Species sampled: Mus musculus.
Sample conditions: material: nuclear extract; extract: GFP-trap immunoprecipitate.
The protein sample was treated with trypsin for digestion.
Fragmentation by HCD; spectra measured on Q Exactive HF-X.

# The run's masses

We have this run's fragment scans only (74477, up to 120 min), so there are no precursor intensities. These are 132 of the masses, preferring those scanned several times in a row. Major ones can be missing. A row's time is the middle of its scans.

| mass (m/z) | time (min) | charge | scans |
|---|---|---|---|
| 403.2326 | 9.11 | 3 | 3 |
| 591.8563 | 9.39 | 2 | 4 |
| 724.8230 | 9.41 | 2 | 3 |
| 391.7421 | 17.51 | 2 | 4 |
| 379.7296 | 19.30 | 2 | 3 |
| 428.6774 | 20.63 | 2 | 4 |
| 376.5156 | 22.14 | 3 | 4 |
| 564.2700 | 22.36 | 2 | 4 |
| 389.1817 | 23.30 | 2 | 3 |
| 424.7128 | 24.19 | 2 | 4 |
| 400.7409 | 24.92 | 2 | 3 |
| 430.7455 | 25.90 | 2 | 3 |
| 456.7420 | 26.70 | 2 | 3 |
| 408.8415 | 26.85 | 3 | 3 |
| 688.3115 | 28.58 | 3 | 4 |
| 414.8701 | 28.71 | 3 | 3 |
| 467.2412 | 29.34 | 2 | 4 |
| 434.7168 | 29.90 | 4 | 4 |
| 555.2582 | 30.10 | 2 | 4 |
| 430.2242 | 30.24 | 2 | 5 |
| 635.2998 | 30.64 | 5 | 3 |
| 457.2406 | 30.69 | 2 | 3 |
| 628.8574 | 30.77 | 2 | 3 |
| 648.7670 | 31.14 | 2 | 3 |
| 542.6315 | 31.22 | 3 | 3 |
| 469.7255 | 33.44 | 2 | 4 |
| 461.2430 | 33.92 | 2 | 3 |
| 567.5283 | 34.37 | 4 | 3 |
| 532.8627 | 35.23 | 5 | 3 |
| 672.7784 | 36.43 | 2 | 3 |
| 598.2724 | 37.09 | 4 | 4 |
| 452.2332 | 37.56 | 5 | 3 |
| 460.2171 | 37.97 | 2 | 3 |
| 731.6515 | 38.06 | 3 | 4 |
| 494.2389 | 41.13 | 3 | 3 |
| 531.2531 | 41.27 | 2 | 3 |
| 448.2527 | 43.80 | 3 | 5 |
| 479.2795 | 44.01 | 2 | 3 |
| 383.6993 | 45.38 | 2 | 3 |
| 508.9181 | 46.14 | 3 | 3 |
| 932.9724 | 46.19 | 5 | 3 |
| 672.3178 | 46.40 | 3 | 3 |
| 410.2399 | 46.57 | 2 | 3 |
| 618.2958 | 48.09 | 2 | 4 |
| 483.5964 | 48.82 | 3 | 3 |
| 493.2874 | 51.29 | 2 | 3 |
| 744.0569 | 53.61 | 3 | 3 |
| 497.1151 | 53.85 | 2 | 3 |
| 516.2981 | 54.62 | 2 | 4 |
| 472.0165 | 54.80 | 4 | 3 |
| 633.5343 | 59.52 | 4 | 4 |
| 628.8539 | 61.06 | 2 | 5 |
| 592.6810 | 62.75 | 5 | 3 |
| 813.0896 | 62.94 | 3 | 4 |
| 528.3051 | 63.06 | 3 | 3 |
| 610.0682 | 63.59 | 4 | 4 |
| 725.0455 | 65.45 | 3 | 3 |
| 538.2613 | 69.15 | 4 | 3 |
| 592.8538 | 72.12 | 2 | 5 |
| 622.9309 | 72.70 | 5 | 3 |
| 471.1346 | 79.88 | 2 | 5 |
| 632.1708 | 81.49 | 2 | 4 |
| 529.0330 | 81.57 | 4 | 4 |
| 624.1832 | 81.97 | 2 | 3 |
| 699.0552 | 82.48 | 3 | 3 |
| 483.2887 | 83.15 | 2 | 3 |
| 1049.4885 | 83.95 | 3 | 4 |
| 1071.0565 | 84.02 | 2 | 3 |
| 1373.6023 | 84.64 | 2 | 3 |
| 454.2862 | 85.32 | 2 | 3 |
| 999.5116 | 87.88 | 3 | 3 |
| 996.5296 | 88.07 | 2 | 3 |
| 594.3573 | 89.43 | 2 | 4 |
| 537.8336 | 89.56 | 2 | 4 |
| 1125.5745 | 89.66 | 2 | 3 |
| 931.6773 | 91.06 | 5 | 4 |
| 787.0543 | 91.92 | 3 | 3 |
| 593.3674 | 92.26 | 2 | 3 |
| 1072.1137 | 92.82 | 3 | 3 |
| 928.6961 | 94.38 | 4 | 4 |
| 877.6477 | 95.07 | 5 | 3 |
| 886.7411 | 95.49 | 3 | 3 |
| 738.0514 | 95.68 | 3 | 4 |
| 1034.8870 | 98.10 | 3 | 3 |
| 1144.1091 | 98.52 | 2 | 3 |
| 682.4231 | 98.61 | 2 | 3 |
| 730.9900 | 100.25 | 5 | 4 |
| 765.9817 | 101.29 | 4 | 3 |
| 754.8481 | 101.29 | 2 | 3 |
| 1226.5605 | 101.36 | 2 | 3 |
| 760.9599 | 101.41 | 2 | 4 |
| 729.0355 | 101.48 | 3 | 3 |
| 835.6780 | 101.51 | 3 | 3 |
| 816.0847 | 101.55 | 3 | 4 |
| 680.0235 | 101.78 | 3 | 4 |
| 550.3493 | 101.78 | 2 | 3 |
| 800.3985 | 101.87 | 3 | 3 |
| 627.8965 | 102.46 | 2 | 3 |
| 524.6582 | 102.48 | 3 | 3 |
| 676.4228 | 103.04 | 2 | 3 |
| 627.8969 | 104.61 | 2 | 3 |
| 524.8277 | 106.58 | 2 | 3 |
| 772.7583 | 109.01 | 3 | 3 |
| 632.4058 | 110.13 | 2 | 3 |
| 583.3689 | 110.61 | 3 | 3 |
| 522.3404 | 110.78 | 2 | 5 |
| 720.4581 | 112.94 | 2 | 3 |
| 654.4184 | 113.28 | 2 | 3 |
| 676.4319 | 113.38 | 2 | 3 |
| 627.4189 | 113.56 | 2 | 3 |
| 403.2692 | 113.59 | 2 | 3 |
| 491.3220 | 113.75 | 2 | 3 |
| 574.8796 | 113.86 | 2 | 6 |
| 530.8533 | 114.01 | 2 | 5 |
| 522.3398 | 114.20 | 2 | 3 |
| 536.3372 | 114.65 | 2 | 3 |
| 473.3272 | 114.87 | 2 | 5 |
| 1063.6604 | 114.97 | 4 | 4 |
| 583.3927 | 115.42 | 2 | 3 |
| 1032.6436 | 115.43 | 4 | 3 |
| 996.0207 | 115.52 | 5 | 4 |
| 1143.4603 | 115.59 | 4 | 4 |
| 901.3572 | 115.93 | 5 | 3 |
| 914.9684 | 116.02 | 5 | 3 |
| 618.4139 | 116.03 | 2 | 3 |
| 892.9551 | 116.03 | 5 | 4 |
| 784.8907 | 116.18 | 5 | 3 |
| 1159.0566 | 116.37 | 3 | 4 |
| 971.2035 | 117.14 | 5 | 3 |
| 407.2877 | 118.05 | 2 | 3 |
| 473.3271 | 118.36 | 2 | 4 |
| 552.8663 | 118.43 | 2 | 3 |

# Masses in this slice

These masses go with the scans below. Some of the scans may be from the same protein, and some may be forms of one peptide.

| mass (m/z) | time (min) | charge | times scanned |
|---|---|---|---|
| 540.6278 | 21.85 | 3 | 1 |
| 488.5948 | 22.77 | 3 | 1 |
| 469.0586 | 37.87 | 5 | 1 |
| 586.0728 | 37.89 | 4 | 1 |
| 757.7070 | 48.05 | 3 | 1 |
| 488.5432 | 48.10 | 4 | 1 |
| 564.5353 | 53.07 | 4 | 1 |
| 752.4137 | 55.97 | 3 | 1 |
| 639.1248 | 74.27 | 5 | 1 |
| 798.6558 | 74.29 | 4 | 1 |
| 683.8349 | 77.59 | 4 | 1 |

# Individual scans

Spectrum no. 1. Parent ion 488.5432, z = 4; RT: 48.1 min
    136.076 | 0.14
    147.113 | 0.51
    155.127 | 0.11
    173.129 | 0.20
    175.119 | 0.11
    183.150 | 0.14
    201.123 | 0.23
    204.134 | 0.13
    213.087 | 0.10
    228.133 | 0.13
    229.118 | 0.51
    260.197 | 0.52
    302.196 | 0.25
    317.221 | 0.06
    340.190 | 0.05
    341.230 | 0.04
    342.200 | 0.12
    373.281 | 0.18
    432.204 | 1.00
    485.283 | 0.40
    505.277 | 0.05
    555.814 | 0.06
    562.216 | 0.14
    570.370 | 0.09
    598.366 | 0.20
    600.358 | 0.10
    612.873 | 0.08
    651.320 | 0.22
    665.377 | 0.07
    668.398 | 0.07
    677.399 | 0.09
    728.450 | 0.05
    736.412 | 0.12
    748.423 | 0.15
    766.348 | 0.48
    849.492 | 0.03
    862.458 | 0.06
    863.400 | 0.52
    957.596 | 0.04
Call: RAISGLEGPLTKKPWLGK [confident, 99%]
Marked peaks:
    136.076 | 0.14 (unknown)
    147.113 | 0.51 (y1)
    155.127 | 0.11 (unknown)
    173.129 | 0.20 (unknown)
    175.119 | 0.11 (unknown)
    183.150 | 0.14 (unknown)
    201.123 | 0.23 (unknown)
    204.134 | 0.13 (y2)
    213.087 | 0.10 (unknown)
    228.133 | 0.13 (unknown)
    229.118 | 0.51 (unknown)
    260.197 | 0.52 (unknown)
    302.196 | 0.25 (unknown)
    317.221 | 0.06 (y3)
    340.190 | 0.05 (unknown)
    341.230 | 0.04 (b3)
    342.200 | 0.12 (unknown)
    373.281 | 0.18 (unknown)
    432.204 | 1.00 (unknown)
    485.283 | 0.40 (b5)
    505.277 | 0.05 (unknown)
    555.814 | 0.06 (unknown)
    562.216 | 0.14 (unknown)
    570.370 | 0.09 (a6)
    598.366 | 0.20 (b6)
    600.358 | 0.10 (y5)
    612.873 | 0.08 (y11 2+)
    651.320 | 0.22 (unknown)
    665.377 | 0.07 (unknown)
    668.398 | 0.07 (y12-H2O 2+)
    677.399 | 0.09 (y12 2+)
    728.450 | 0.05 (y6)
    736.412 | 0.12 (unknown)
    748.423 | 0.15 (unknown)
    766.348 | 0.48 (unknown)
    849.492 | 0.03 (unknown)
    862.458 | 0.06 (unknown)
    863.400 | 0.52 (unknown)
    957.596 | 0.04 (y8)

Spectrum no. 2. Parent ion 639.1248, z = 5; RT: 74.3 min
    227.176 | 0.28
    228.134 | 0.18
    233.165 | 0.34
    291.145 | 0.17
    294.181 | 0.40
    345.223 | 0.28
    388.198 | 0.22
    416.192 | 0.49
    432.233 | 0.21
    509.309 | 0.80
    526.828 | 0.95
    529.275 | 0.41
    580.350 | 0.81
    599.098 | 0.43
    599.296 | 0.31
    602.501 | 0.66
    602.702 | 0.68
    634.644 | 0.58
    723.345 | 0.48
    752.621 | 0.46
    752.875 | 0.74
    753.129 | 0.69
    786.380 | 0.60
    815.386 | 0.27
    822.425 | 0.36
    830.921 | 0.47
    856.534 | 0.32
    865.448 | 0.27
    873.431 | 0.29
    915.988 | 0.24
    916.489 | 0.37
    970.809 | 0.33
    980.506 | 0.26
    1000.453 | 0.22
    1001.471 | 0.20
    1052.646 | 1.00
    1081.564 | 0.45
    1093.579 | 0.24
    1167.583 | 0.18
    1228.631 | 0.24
Call: ALPGGGFIEEEKDELLQHFSATNQASKFK [tentative, 60%]; or other [tentative, 40%]
Marked peaks:
    227.176 | 0.28 (unknown)
    228.134 | 0.18 (unknown)
    233.165 | 0.34 (unknown)
    291.145 | 0.17 (unknown)
    294.181 | 0.40 (y2)
    345.223 | 0.28 (unknown)
    388.198 | 0.22 (unknown)
    416.192 | 0.49 (internal PGGGF)
    432.233 | 0.21 (unknown)
    509.309 | 0.80 (y4)
    526.828 | 0.95 (unknown)
    529.275 | 0.41 (internal PGGGFI)
    580.350 | 0.81 (y5)
    599.098 | 0.43 (unknown)
    599.296 | 0.31 (unknown)
    602.501 | 0.66 (unknown)
    602.702 | 0.68 (unknown)
    634.644 | 0.58 (unknown)
    723.345 | 0.48 (unknown)
    752.621 | 0.46 (unknown)
    752.875 | 0.74 (unknown)
    753.129 | 0.69 (unknown)
    786.380 | 0.60 (unknown)
    815.386 | 0.27 (unknown)
    822.425 | 0.36 (unknown)
    830.921 | 0.47 (unknown)
    856.534 | 0.32 (unknown)
    865.448 | 0.27 (unknown)
    873.431 | 0.29 (unknown)
    915.988 | 0.24 (y16-H2O 2+)
    916.489 | 0.37 (y16-NH3 2+)
    970.809 | 0.33 (y26 3+)
    980.506 | 0.26 (unknown)
    1000.453 | 0.22 (unknown)
    1001.471 | 0.20 (unknown)
    1052.646 | 1.00 (unknown)
    1081.564 | 0.45 (y10)
    1093.579 | 0.24 (unknown)
    1167.583 | 0.18 (unknown)
    1228.631 | 0.24 (b12)

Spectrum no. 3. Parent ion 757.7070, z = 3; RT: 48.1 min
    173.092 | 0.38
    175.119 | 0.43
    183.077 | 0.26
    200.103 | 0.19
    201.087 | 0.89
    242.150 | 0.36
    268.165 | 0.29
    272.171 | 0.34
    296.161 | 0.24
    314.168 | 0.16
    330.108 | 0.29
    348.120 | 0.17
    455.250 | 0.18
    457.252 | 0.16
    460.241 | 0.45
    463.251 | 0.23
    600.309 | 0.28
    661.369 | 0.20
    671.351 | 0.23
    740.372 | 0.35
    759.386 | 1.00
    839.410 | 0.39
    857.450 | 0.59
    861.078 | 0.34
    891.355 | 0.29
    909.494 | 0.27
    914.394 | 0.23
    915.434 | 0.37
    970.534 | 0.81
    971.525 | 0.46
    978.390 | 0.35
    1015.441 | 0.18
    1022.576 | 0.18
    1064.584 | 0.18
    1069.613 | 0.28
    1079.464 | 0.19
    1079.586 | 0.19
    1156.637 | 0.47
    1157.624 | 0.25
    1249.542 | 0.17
Call: AQTQRPNLIGLTSGDM(+15.99)DANPR [confident, 99%]
Marked peaks:
    173.092 | 0.38 (unknown)
    175.119 | 0.43 (y1)
    183.077 | 0.26 (b2-NH3)
    200.103 | 0.19 (b2)
    201.087 | 0.89 (unknown)
    242.150 | 0.36 (unknown)
    268.165 | 0.29 (unknown)
    272.171 | 0.34 (y2)
    296.161 | 0.24 (unknown)
    314.168 | 0.16 (unknown)
    330.108 | 0.29 (unknown)
    348.120 | 0.17 (unknown)
    455.250 | 0.18 (b8 2+)
    457.252 | 0.16 (y4)
    460.241 | 0.45 (unknown)
    463.251 | 0.23 (unknown)
    600.309 | 0.28 (unknown)
    661.369 | 0.20 (unknown)
    671.351 | 0.23 (unknown)
    740.372 | 0.35 (unknown)
    759.386 | 1.00 (unknown)
    839.410 | 0.39 (unknown)
    857.450 | 0.59 (unknown)
    861.078 | 0.34 (unknown)
    891.355 | 0.29 (y8)
    909.494 | 0.27 (b8)
    914.394 | 0.23 (y9-CH4SO)
    915.434 | 0.37 (unknown)
    970.534 | 0.81 (unknown)
    971.525 | 0.46 (unknown)
    978.390 | 0.35 (y9)
    1015.441 | 0.18 (y10-CH4SO)
    1022.576 | 0.18 (b9)
    1064.584 | 0.18 (unknown)
    1069.613 | 0.28 (unknown)
    1079.464 | 0.19 (y10)
    1079.586 | 0.19 (b10)
    1156.637 | 0.47 (unknown)
    1157.624 | 0.25 (unknown)
    1249.542 | 0.17 (y12)

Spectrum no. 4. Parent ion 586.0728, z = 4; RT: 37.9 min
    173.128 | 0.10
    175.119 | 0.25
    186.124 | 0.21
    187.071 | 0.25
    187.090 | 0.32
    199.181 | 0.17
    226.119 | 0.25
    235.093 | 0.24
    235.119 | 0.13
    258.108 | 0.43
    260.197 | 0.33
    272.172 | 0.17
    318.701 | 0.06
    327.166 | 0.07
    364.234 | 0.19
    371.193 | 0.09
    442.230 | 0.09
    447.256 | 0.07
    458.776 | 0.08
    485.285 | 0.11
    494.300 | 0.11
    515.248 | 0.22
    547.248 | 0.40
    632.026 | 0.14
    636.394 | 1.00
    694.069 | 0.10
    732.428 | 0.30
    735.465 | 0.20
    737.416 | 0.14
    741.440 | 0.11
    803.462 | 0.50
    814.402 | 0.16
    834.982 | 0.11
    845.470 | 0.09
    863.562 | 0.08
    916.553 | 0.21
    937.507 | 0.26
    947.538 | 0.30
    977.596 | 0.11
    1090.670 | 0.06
Call: MMGKPQTSGAYVLNKVPVKHR [confident, 99%]
Marked peaks:
    173.128 | 0.10 (unknown)
    175.119 | 0.25 (y1)
    186.124 | 0.21 (internal GK)
    187.071 | 0.25 (unknown)
    187.090 | 0.32 (unknown)
    199.181 | 0.17 (unknown)
    226.119 | 0.25 (internal PQ)
    235.093 | 0.24 (a2)
    235.119 | 0.13 (unknown)
    258.108 | 0.43 (unknown)
    260.197 | 0.33 (unknown)
    272.172 | 0.17 (unknown)
    318.701 | 0.06 (y5 2+)
    327.166 | 0.07 (internal PQT)
    364.234 | 0.19 (y9 3+)
    371.193 | 0.09 (unknown)
    442.230 | 0.09 (unknown)
    447.256 | 0.07 (unknown)
    458.776 | 0.08 (unknown)
    485.285 | 0.11 (unknown)
    494.300 | 0.11 (y13 3+)
    515.248 | 0.22 (unknown)
    547.248 | 0.40 (unknown)
    632.026 | 0.14 (y17 3+)
    636.394 | 1.00 (y5)
    694.069 | 0.10 (unknown)
    732.428 | 0.30 (y13-NH3 2+)
    735.465 | 0.20 (y6)
    737.416 | 0.14 (y20 3+)
    741.440 | 0.11 (unknown)
    803.462 | 0.50 (unknown)
    814.402 | 0.16 (unknown)
    834.982 | 0.11 (y15 2+)
    845.470 | 0.09 (unknown)
    863.562 | 0.08 (y7)
    916.553 | 0.21 (unknown)
    937.507 | 0.26 (unknown)
    947.538 | 0.30 (y17 2+)
    977.596 | 0.11 (y8)
    1090.670 | 0.06 (unknown)

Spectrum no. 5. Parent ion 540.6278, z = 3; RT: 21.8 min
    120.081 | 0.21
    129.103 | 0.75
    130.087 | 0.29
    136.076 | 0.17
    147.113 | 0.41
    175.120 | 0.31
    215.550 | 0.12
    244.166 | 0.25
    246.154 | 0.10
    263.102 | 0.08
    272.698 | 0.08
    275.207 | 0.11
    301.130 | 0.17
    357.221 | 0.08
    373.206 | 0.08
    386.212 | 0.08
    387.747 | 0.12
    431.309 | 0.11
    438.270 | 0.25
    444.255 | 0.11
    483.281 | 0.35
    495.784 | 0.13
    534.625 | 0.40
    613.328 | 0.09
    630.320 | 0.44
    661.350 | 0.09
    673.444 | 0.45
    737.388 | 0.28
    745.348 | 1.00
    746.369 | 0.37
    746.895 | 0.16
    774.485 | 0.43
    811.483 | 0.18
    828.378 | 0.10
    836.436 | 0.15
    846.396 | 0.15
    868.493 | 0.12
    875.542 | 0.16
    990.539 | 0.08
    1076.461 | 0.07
Call: RLSSGEDTTELRKK [confident, 99%]
Marked peaks:
    120.081 | 0.21 (unknown)
    129.103 | 0.75 (y1-H2O)
    130.087 | 0.29 (y1-NH3)
    136.076 | 0.17 (unknown)
    147.113 | 0.41 (y1)
    175.120 | 0.31 (unknown)
    215.550 | 0.12 (unknown)
    244.166 | 0.25 (unknown)
    246.154 | 0.10 (unknown)
    263.102 | 0.08 (unknown)
    272.698 | 0.08 (y4 2+)
    275.207 | 0.11 (y2)
    301.130 | 0.17 (unknown)
    357.221 | 0.08 (b3)
    373.206 | 0.08 (unknown)
    386.212 | 0.08 (unknown)
    387.747 | 0.12 (y6 2+)
    431.309 | 0.11 (y3)
    438.270 | 0.25 (y7 2+)
    444.255 | 0.11 (b4)
    483.281 | 0.35 (unknown)
    495.784 | 0.13 (y8 2+)
    534.625 | 0.40 (prec-H2O 3+)
    613.328 | 0.09 (unknown)
    630.320 | 0.44 (b6)
    661.350 | 0.09 (unknown)
    673.444 | 0.45 (y5)
    737.388 | 0.28 (b13 2+)
    745.348 | 1.00 (b7)
    746.369 | 0.37 (unknown)
    746.895 | 0.16 (unknown)
    774.485 | 0.43 (y6)
    811.483 | 0.18 (unknown)
    828.378 | 0.10 (b8-H2O)
    836.436 | 0.15 (unknown)
    846.396 | 0.15 (b8)
    868.493 | 0.12 (unknown)
    875.542 | 0.16 (y7)
    990.539 | 0.08 (unknown)
    1076.461 | 0.07 (unknown)

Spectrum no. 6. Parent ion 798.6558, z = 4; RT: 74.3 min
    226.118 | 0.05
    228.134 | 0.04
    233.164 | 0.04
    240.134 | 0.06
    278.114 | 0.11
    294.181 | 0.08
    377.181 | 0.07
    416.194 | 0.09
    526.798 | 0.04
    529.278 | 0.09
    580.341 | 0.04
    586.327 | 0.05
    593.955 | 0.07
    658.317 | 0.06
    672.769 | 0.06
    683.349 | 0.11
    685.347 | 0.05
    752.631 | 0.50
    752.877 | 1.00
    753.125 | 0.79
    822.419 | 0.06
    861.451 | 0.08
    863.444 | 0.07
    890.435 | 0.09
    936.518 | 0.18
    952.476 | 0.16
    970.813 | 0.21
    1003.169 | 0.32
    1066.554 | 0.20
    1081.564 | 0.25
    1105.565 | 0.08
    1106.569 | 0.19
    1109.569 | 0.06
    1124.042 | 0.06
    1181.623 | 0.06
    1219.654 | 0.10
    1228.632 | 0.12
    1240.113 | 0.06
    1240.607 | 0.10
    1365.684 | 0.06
Call: ALPGGGFIEEEKDELLQHFSATNQASKFK [fairly confident, 90%]
Marked peaks:
    226.118 | 0.05 (unknown)
    228.134 | 0.04 (unknown)
    233.164 | 0.04 (unknown)
    240.134 | 0.06 (unknown)
    278.114 | 0.11 (unknown)
    294.181 | 0.08 (y2)
    377.181 | 0.07 (unknown)
    416.194 | 0.09 (internal PGGGF)
    526.798 | 0.04 (unknown)
    529.278 | 0.09 (internal PGGGFI)
    580.341 | 0.04 (y5)
    586.327 | 0.05 (unknown)
    593.955 | 0.07 (unknown)
    658.317 | 0.06 (unknown)
    672.769 | 0.06 (unknown)
    683.349 | 0.11 (y12 2+)
    685.347 | 0.05 (unknown)
    752.631 | 0.50 (unknown)
    752.877 | 1.00 (unknown)
    753.125 | 0.79 (unknown)
    822.419 | 0.06 (unknown)
    861.451 | 0.08 (unknown)
    863.444 | 0.07 (unknown)
    890.435 | 0.09 (unknown)
    936.518 | 0.18 (unknown)
    952.476 | 0.16 (unknown)
    970.813 | 0.21 (y26 3+)
    1003.169 | 0.32 (y27 3+)
    1066.554 | 0.20 (unknown)
    1081.564 | 0.25 (y10)
    1105.565 | 0.08 (unknown)
    1106.569 | 0.19 (unknown)
    1109.569 | 0.06 (unknown)
    1124.042 | 0.06 (unknown)
    1181.623 | 0.06 (unknown)
    1219.654 | 0.10 (unknown)
    1228.632 | 0.12 (b12)
    1240.113 | 0.06 (y21 2+)
    1240.607 | 0.10 (y21 2+ M+1)
    1365.684 | 0.06 (y12)

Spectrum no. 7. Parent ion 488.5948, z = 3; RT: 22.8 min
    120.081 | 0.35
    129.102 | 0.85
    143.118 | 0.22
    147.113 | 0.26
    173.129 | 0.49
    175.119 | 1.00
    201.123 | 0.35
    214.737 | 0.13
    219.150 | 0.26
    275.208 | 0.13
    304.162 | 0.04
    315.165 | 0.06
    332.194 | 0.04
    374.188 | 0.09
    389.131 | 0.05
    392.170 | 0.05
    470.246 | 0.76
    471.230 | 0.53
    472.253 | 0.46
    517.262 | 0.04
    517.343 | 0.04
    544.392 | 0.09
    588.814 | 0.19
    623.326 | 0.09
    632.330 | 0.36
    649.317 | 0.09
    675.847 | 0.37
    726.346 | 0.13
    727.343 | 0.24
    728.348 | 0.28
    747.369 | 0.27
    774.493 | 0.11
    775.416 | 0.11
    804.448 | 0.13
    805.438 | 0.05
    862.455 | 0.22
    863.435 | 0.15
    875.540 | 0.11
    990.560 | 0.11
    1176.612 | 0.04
Compared with scan 5, this peptide measures about 156.10 Da lighter. The peaks in common include that scan's y1 and y2. Moved by the same mass: that scan's b3 to 201.123 (b2 here).
Call: LSSGEDTTELRKK [confident, 99%]
Marked peaks:
    120.081 | 0.35 (unknown)
    129.102 | 0.85 (y1-H2O)
    143.118 | 0.22 (unknown)
    147.113 | 0.26 (y1)
    173.129 | 0.49 (a2)
    175.119 | 1.00 (unknown)
    201.123 | 0.35 (b2)
    214.737 | 0.13 (unknown)
    219.150 | 0.26 (unknown)
    275.208 | 0.13 (y2)
    304.162 | 0.04 (unknown)
    315.165 | 0.06 (unknown)
    332.194 | 0.04 (unknown)
    374.188 | 0.09 (unknown)
    389.131 | 0.05 (internal SGED)
    392.170 | 0.05 (unknown)
    470.246 | 0.76 (unknown)
    471.230 | 0.53 (unknown)
    472.253 | 0.46 (unknown)
    517.262 | 0.04 (unknown)
    517.343 | 0.04 (unknown)
    544.392 | 0.09 (y4)
    588.814 | 0.19 (y10 2+)
    623.326 | 0.09 (y11-H2O 2+)
    632.330 | 0.36 (y11 2+)
    649.317 | 0.09 (unknown)
    675.847 | 0.37 (y12 2+)
    726.346 | 0.13 (unknown)
    727.343 | 0.24 (unknown)
    728.348 | 0.28 (unknown)
    747.369 | 0.27 (unknown)
    774.493 | 0.11 (unknown)
    775.416 | 0.11 (unknown)
    804.448 | 0.13 (unknown)
    805.438 | 0.05 (unknown)
    862.455 | 0.22 (unknown)
    863.435 | 0.15 (unknown)
    875.540 | 0.11 (unknown)
    990.560 | 0.11 (y8)
    1176.612 | 0.04 (y10)

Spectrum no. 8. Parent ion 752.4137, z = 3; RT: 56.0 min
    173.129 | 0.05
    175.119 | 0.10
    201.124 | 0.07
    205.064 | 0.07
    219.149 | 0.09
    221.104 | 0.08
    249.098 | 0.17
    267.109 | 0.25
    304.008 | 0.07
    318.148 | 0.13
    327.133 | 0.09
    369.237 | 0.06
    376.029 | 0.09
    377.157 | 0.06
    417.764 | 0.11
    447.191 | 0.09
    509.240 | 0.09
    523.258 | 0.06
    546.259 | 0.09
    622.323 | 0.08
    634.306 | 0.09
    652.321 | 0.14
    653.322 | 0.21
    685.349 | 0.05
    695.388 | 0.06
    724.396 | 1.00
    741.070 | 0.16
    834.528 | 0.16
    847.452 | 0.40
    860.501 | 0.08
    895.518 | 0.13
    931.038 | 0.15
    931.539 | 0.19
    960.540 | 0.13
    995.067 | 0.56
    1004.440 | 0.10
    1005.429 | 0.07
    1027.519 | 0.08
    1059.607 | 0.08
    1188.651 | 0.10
Call: EHGAAASERLQLGTPPPLLAAR [fairly confident, 90%]
Marked peaks:
    173.129 | 0.05 (unknown)
    175.119 | 0.10 (y1)
    201.124 | 0.07 (unknown)
    205.064 | 0.07 (unknown)
    219.149 | 0.09 (unknown)
    221.104 | 0.08 (unknown)
    249.098 | 0.17 (b2-H2O)
    267.109 | 0.25 (b2)
    304.008 | 0.07 (unknown)
    318.148 | 0.13 (unknown)
    327.133 | 0.09 (unknown)
    369.237 | 0.06 (y7 2+)
    376.029 | 0.09 (unknown)
    377.157 | 0.06 (unknown)
    417.764 | 0.11 (y8 2+)
    447.191 | 0.09 (unknown)
    509.240 | 0.09 (unknown)
    523.258 | 0.06 (unknown)
    546.259 | 0.09 (unknown)
    622.323 | 0.08 (unknown)
    634.306 | 0.09 (unknown)
    652.321 | 0.14 (b13-NH3 2+)
    653.322 | 0.21 (unknown)
    685.349 | 0.05 (unknown)
    695.388 | 0.06 (unknown)
    724.396 | 1.00 (unknown)
    741.070 | 0.16 (unknown)
    834.528 | 0.16 (y8)
    847.452 | 0.40 (unknown)
    860.501 | 0.08 (unknown)
    895.518 | 0.13 (y17 2+)
    931.038 | 0.15 (y18 2+)
    931.539 | 0.19 (y18 2+ M+1)
    960.540 | 0.13 (unknown)
    995.067 | 0.56 (y20 2+)
    1004.440 | 0.10 (unknown)
    1005.429 | 0.07 (unknown)
    1027.519 | 0.08 (unknown)
    1059.607 | 0.08 (unknown)
    1188.651 | 0.10 (unknown)

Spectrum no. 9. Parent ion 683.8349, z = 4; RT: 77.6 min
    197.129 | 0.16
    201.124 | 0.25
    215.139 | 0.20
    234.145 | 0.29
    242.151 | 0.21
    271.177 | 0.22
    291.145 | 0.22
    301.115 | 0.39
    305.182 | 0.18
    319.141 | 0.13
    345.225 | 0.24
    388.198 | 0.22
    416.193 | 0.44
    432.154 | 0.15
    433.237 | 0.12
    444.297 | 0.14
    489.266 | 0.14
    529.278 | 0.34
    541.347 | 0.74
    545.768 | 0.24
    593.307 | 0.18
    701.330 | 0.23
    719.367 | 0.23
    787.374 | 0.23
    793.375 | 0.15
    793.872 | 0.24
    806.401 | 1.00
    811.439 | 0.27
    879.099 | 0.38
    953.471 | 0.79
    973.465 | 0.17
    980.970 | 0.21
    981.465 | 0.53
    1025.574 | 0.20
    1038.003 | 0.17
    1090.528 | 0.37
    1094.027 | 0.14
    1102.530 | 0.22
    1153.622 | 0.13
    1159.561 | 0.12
Call: PGGGFIEEEKDELLQHFSATNQASK [confident, 99%]
Marked peaks:
    197.129 | 0.16 (unknown)
    201.124 | 0.25 (unknown)
    215.139 | 0.20 (unknown)
    234.145 | 0.29 (y2)
    242.151 | 0.21 (internal LQ)
    271.177 | 0.22 (unknown)
    291.145 | 0.22 (unknown)
    301.115 | 0.39 (unknown)
    305.182 | 0.18 (y3)
    319.141 | 0.13 (internal GGGF)
    345.225 | 0.24 (unknown)
    388.198 | 0.22 (a5)
    416.193 | 0.44 (b5)
    432.154 | 0.15 (unknown)
    433.237 | 0.12 (y4)
    444.297 | 0.14 (unknown)
    489.266 | 0.14 (unknown)
    529.278 | 0.34 (b6)
    541.347 | 0.74 (unknown)
    545.768 | 0.24 (y10 2+)
    593.307 | 0.18 (unknown)
    701.330 | 0.23 (b13 2+)
    719.367 | 0.23 (y7)
    787.374 | 0.23 (unknown)
    793.375 | 0.15 (unknown)
    793.872 | 0.24 (unknown)
    806.401 | 1.00 (y8)
    811.439 | 0.27 (unknown)
    879.099 | 0.38 (y24 3+)
    953.471 | 0.79 (y9)
    973.465 | 0.17 (unknown)
    980.970 | 0.21 (unknown)
    981.465 | 0.53 (unknown)
    1025.574 | 0.20 (unknown)
    1038.003 | 0.17 (y18 2+)
    1090.528 | 0.37 (y10)
    1094.027 | 0.14 (y19-NH3 2+)
    1102.530 | 0.22 (y19 2+)
    1153.622 | 0.13 (unknown)
    1159.561 | 0.12 (unknown)

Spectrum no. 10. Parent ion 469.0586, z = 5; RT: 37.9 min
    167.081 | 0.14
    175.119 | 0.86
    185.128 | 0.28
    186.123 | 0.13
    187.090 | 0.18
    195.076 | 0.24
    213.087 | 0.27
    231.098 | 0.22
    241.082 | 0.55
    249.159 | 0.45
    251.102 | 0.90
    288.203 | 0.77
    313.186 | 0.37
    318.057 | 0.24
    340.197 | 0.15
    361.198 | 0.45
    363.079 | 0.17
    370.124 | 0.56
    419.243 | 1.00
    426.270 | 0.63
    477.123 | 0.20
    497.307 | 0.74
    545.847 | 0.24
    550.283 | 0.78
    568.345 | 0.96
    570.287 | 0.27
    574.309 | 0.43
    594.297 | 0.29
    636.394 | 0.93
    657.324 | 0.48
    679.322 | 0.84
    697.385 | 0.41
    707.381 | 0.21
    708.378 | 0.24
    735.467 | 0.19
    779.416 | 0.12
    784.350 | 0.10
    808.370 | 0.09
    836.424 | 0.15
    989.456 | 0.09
Same neutral mass as scan 4, in a different charge state and at about the same time. The peaks in common include that scan's y1, y5 and y6.
Call: MMGKPQTSGAYVLNKVPVKHR [fairly confident, 90%]
Marked peaks:
    167.081 | 0.14 (unknown)
    175.119 | 0.86 (y1)
    185.128 | 0.28 (unknown)
    186.123 | 0.13 (unknown)
    187.090 | 0.18 (unknown)
    195.076 | 0.24 (unknown)
    213.087 | 0.27 (unknown)
    231.098 | 0.22 (unknown)
    241.082 | 0.55 (unknown)
    249.159 | 0.45 (unknown)
    251.102 | 0.90 (unknown)
    288.203 | 0.77 (unknown)
    313.186 | 0.37 (unknown)
    318.057 | 0.24 (unknown)
    340.197 | 0.15 (unknown)
    361.198 | 0.45 (unknown)
    363.079 | 0.17 (unknown)
    370.124 | 0.56 (unknown)
    419.243 | 1.00 (unknown)
    426.270 | 0.63 (unknown)
    477.123 | 0.20 (unknown)
    497.307 | 0.74 (unknown)
    545.847 | 0.24 (y9 2+)
    550.283 | 0.78 (unknown)
    568.345 | 0.96 (unknown)
    570.287 | 0.27 (unknown)
    574.309 | 0.43 (unknown)
    594.297 | 0.29 (unknown)
    636.394 | 0.93 (y5)
    657.324 | 0.48 (unknown)
    679.322 | 0.84 (unknown)
    697.385 | 0.41 (unknown)
    707.381 | 0.21 (unknown)
    708.378 | 0.24 (unknown)
    735.467 | 0.19 (y6)
    779.416 | 0.12 (unknown)
    784.350 | 0.10 (unknown)
    808.370 | 0.09 (unknown)
    836.424 | 0.15 (unknown)
    989.456 | 0.09 (b10)

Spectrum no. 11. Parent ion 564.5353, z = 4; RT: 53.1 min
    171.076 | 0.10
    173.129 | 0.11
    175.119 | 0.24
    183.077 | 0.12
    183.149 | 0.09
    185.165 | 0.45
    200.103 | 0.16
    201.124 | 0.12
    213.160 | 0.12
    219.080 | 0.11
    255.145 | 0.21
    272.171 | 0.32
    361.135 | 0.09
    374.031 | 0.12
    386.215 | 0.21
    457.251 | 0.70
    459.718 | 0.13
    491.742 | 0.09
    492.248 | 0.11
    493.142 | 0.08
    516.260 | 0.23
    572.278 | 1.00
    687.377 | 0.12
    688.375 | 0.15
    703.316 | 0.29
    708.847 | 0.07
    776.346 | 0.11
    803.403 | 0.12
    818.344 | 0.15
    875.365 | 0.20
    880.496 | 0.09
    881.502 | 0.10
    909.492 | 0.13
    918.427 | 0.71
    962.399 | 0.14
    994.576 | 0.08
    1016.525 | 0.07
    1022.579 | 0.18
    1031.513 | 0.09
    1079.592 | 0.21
Compared with scan 3, this peptide measures about 15.99 Da lighter. The peaks in common include scan 3's b2, b8, b9, b10, y1, y2 and y4. Shifted by that mass: scan 3's y8 to 875.365, y9 to 962.399.
Call: AQTQRPNLIGLTSGDMDANPR [confident, 99%]
Marked peaks:
    171.076 | 0.10 (unknown)
    173.129 | 0.11 (unknown)
    175.119 | 0.24 (y1)
    183.077 | 0.12 (b2-NH3)
    183.149 | 0.09 (unknown)
    185.165 | 0.45 (unknown)
    200.103 | 0.16 (b2)
    201.124 | 0.12 (unknown)
    213.160 | 0.12 (unknown)
    219.080 | 0.11 (unknown)
    255.145 | 0.21 (y2-NH3)
    272.171 | 0.32 (y2)
    361.135 | 0.09 (internal TSGD)
    374.031 | 0.12 (unknown)
    386.215 | 0.21 (y3)
    457.251 | 0.70 (y4)
    459.718 | 0.13 (unknown)
    491.742 | 0.09 (unknown)
    492.248 | 0.11 (unknown)
    493.142 | 0.08 (unknown)
    516.260 | 0.23 (unknown)
    572.278 | 1.00 (y5)
    687.377 | 0.12 (unknown)
    688.375 | 0.15 (unknown)
    703.316 | 0.29 (y6)
    708.847 | 0.07 (unknown)
    776.346 | 0.11 (unknown)
    803.403 | 0.12 (unknown)
    818.344 | 0.15 (y7)
    875.365 | 0.20 (y8)
    880.496 | 0.09 (unknown)
    881.502 | 0.10 (unknown)
    909.492 | 0.13 (b8)
    918.427 | 0.71 (unknown)
    962.399 | 0.14 (y9)
    994.576 | 0.08 (a9)
    1016.525 | 0.07 (unknown)
    1022.579 | 0.18 (b9)
    1031.513 | 0.09 (unknown)
    1079.592 | 0.21 (b10)

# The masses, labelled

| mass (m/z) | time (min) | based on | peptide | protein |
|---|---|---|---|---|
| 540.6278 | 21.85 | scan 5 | RLSSGEDTTELRKK | Rbm27 |
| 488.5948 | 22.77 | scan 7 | LSSGEDTTELRKK | Rbm27 |
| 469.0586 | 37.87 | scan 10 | MMGKPQTSGAYVLNKVPVKHR | Rbm27 |
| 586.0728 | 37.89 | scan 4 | MMGKPQTSGAYVLNKVPVKHR | Rbm27 |
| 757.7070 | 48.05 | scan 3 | AQTQRPNLIGLTSGDM(+15.99)DANPR | Rbm27 |
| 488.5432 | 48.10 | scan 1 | RAISGLEGPLTKKPWLGK | Rbm27 |
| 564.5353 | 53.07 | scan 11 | AQTQRPNLIGLTSGDMDANPR | Rbm27 |
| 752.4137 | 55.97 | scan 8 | EHGAAASERLQLGTPPPLLAAR | Rbm27 |
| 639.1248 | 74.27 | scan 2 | ALPGGGFIEEEKDELLQHFSATNQASKFK (uncertain) | Rbm27, if the peptide is right |
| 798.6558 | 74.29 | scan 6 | ALPGGGFIEEEKDELLQHFSATNQASKFK | Rbm27 |
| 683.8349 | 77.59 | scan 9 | PGGGFIEEEKDELLQHFSATNQASK | Rbm27 |

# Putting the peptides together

- Scans 1, 3, 4, 5, 6, 7, 8, 9, 10 and 11: 8 peptides of RNA-binding protein 27 (Rbm27, Q5SFM8). These scans cover residues 434-455, 511-531, 563-580, 731-751, 913-926 and 977-1005 of its 1060 residues. Scan 2 may belong here too.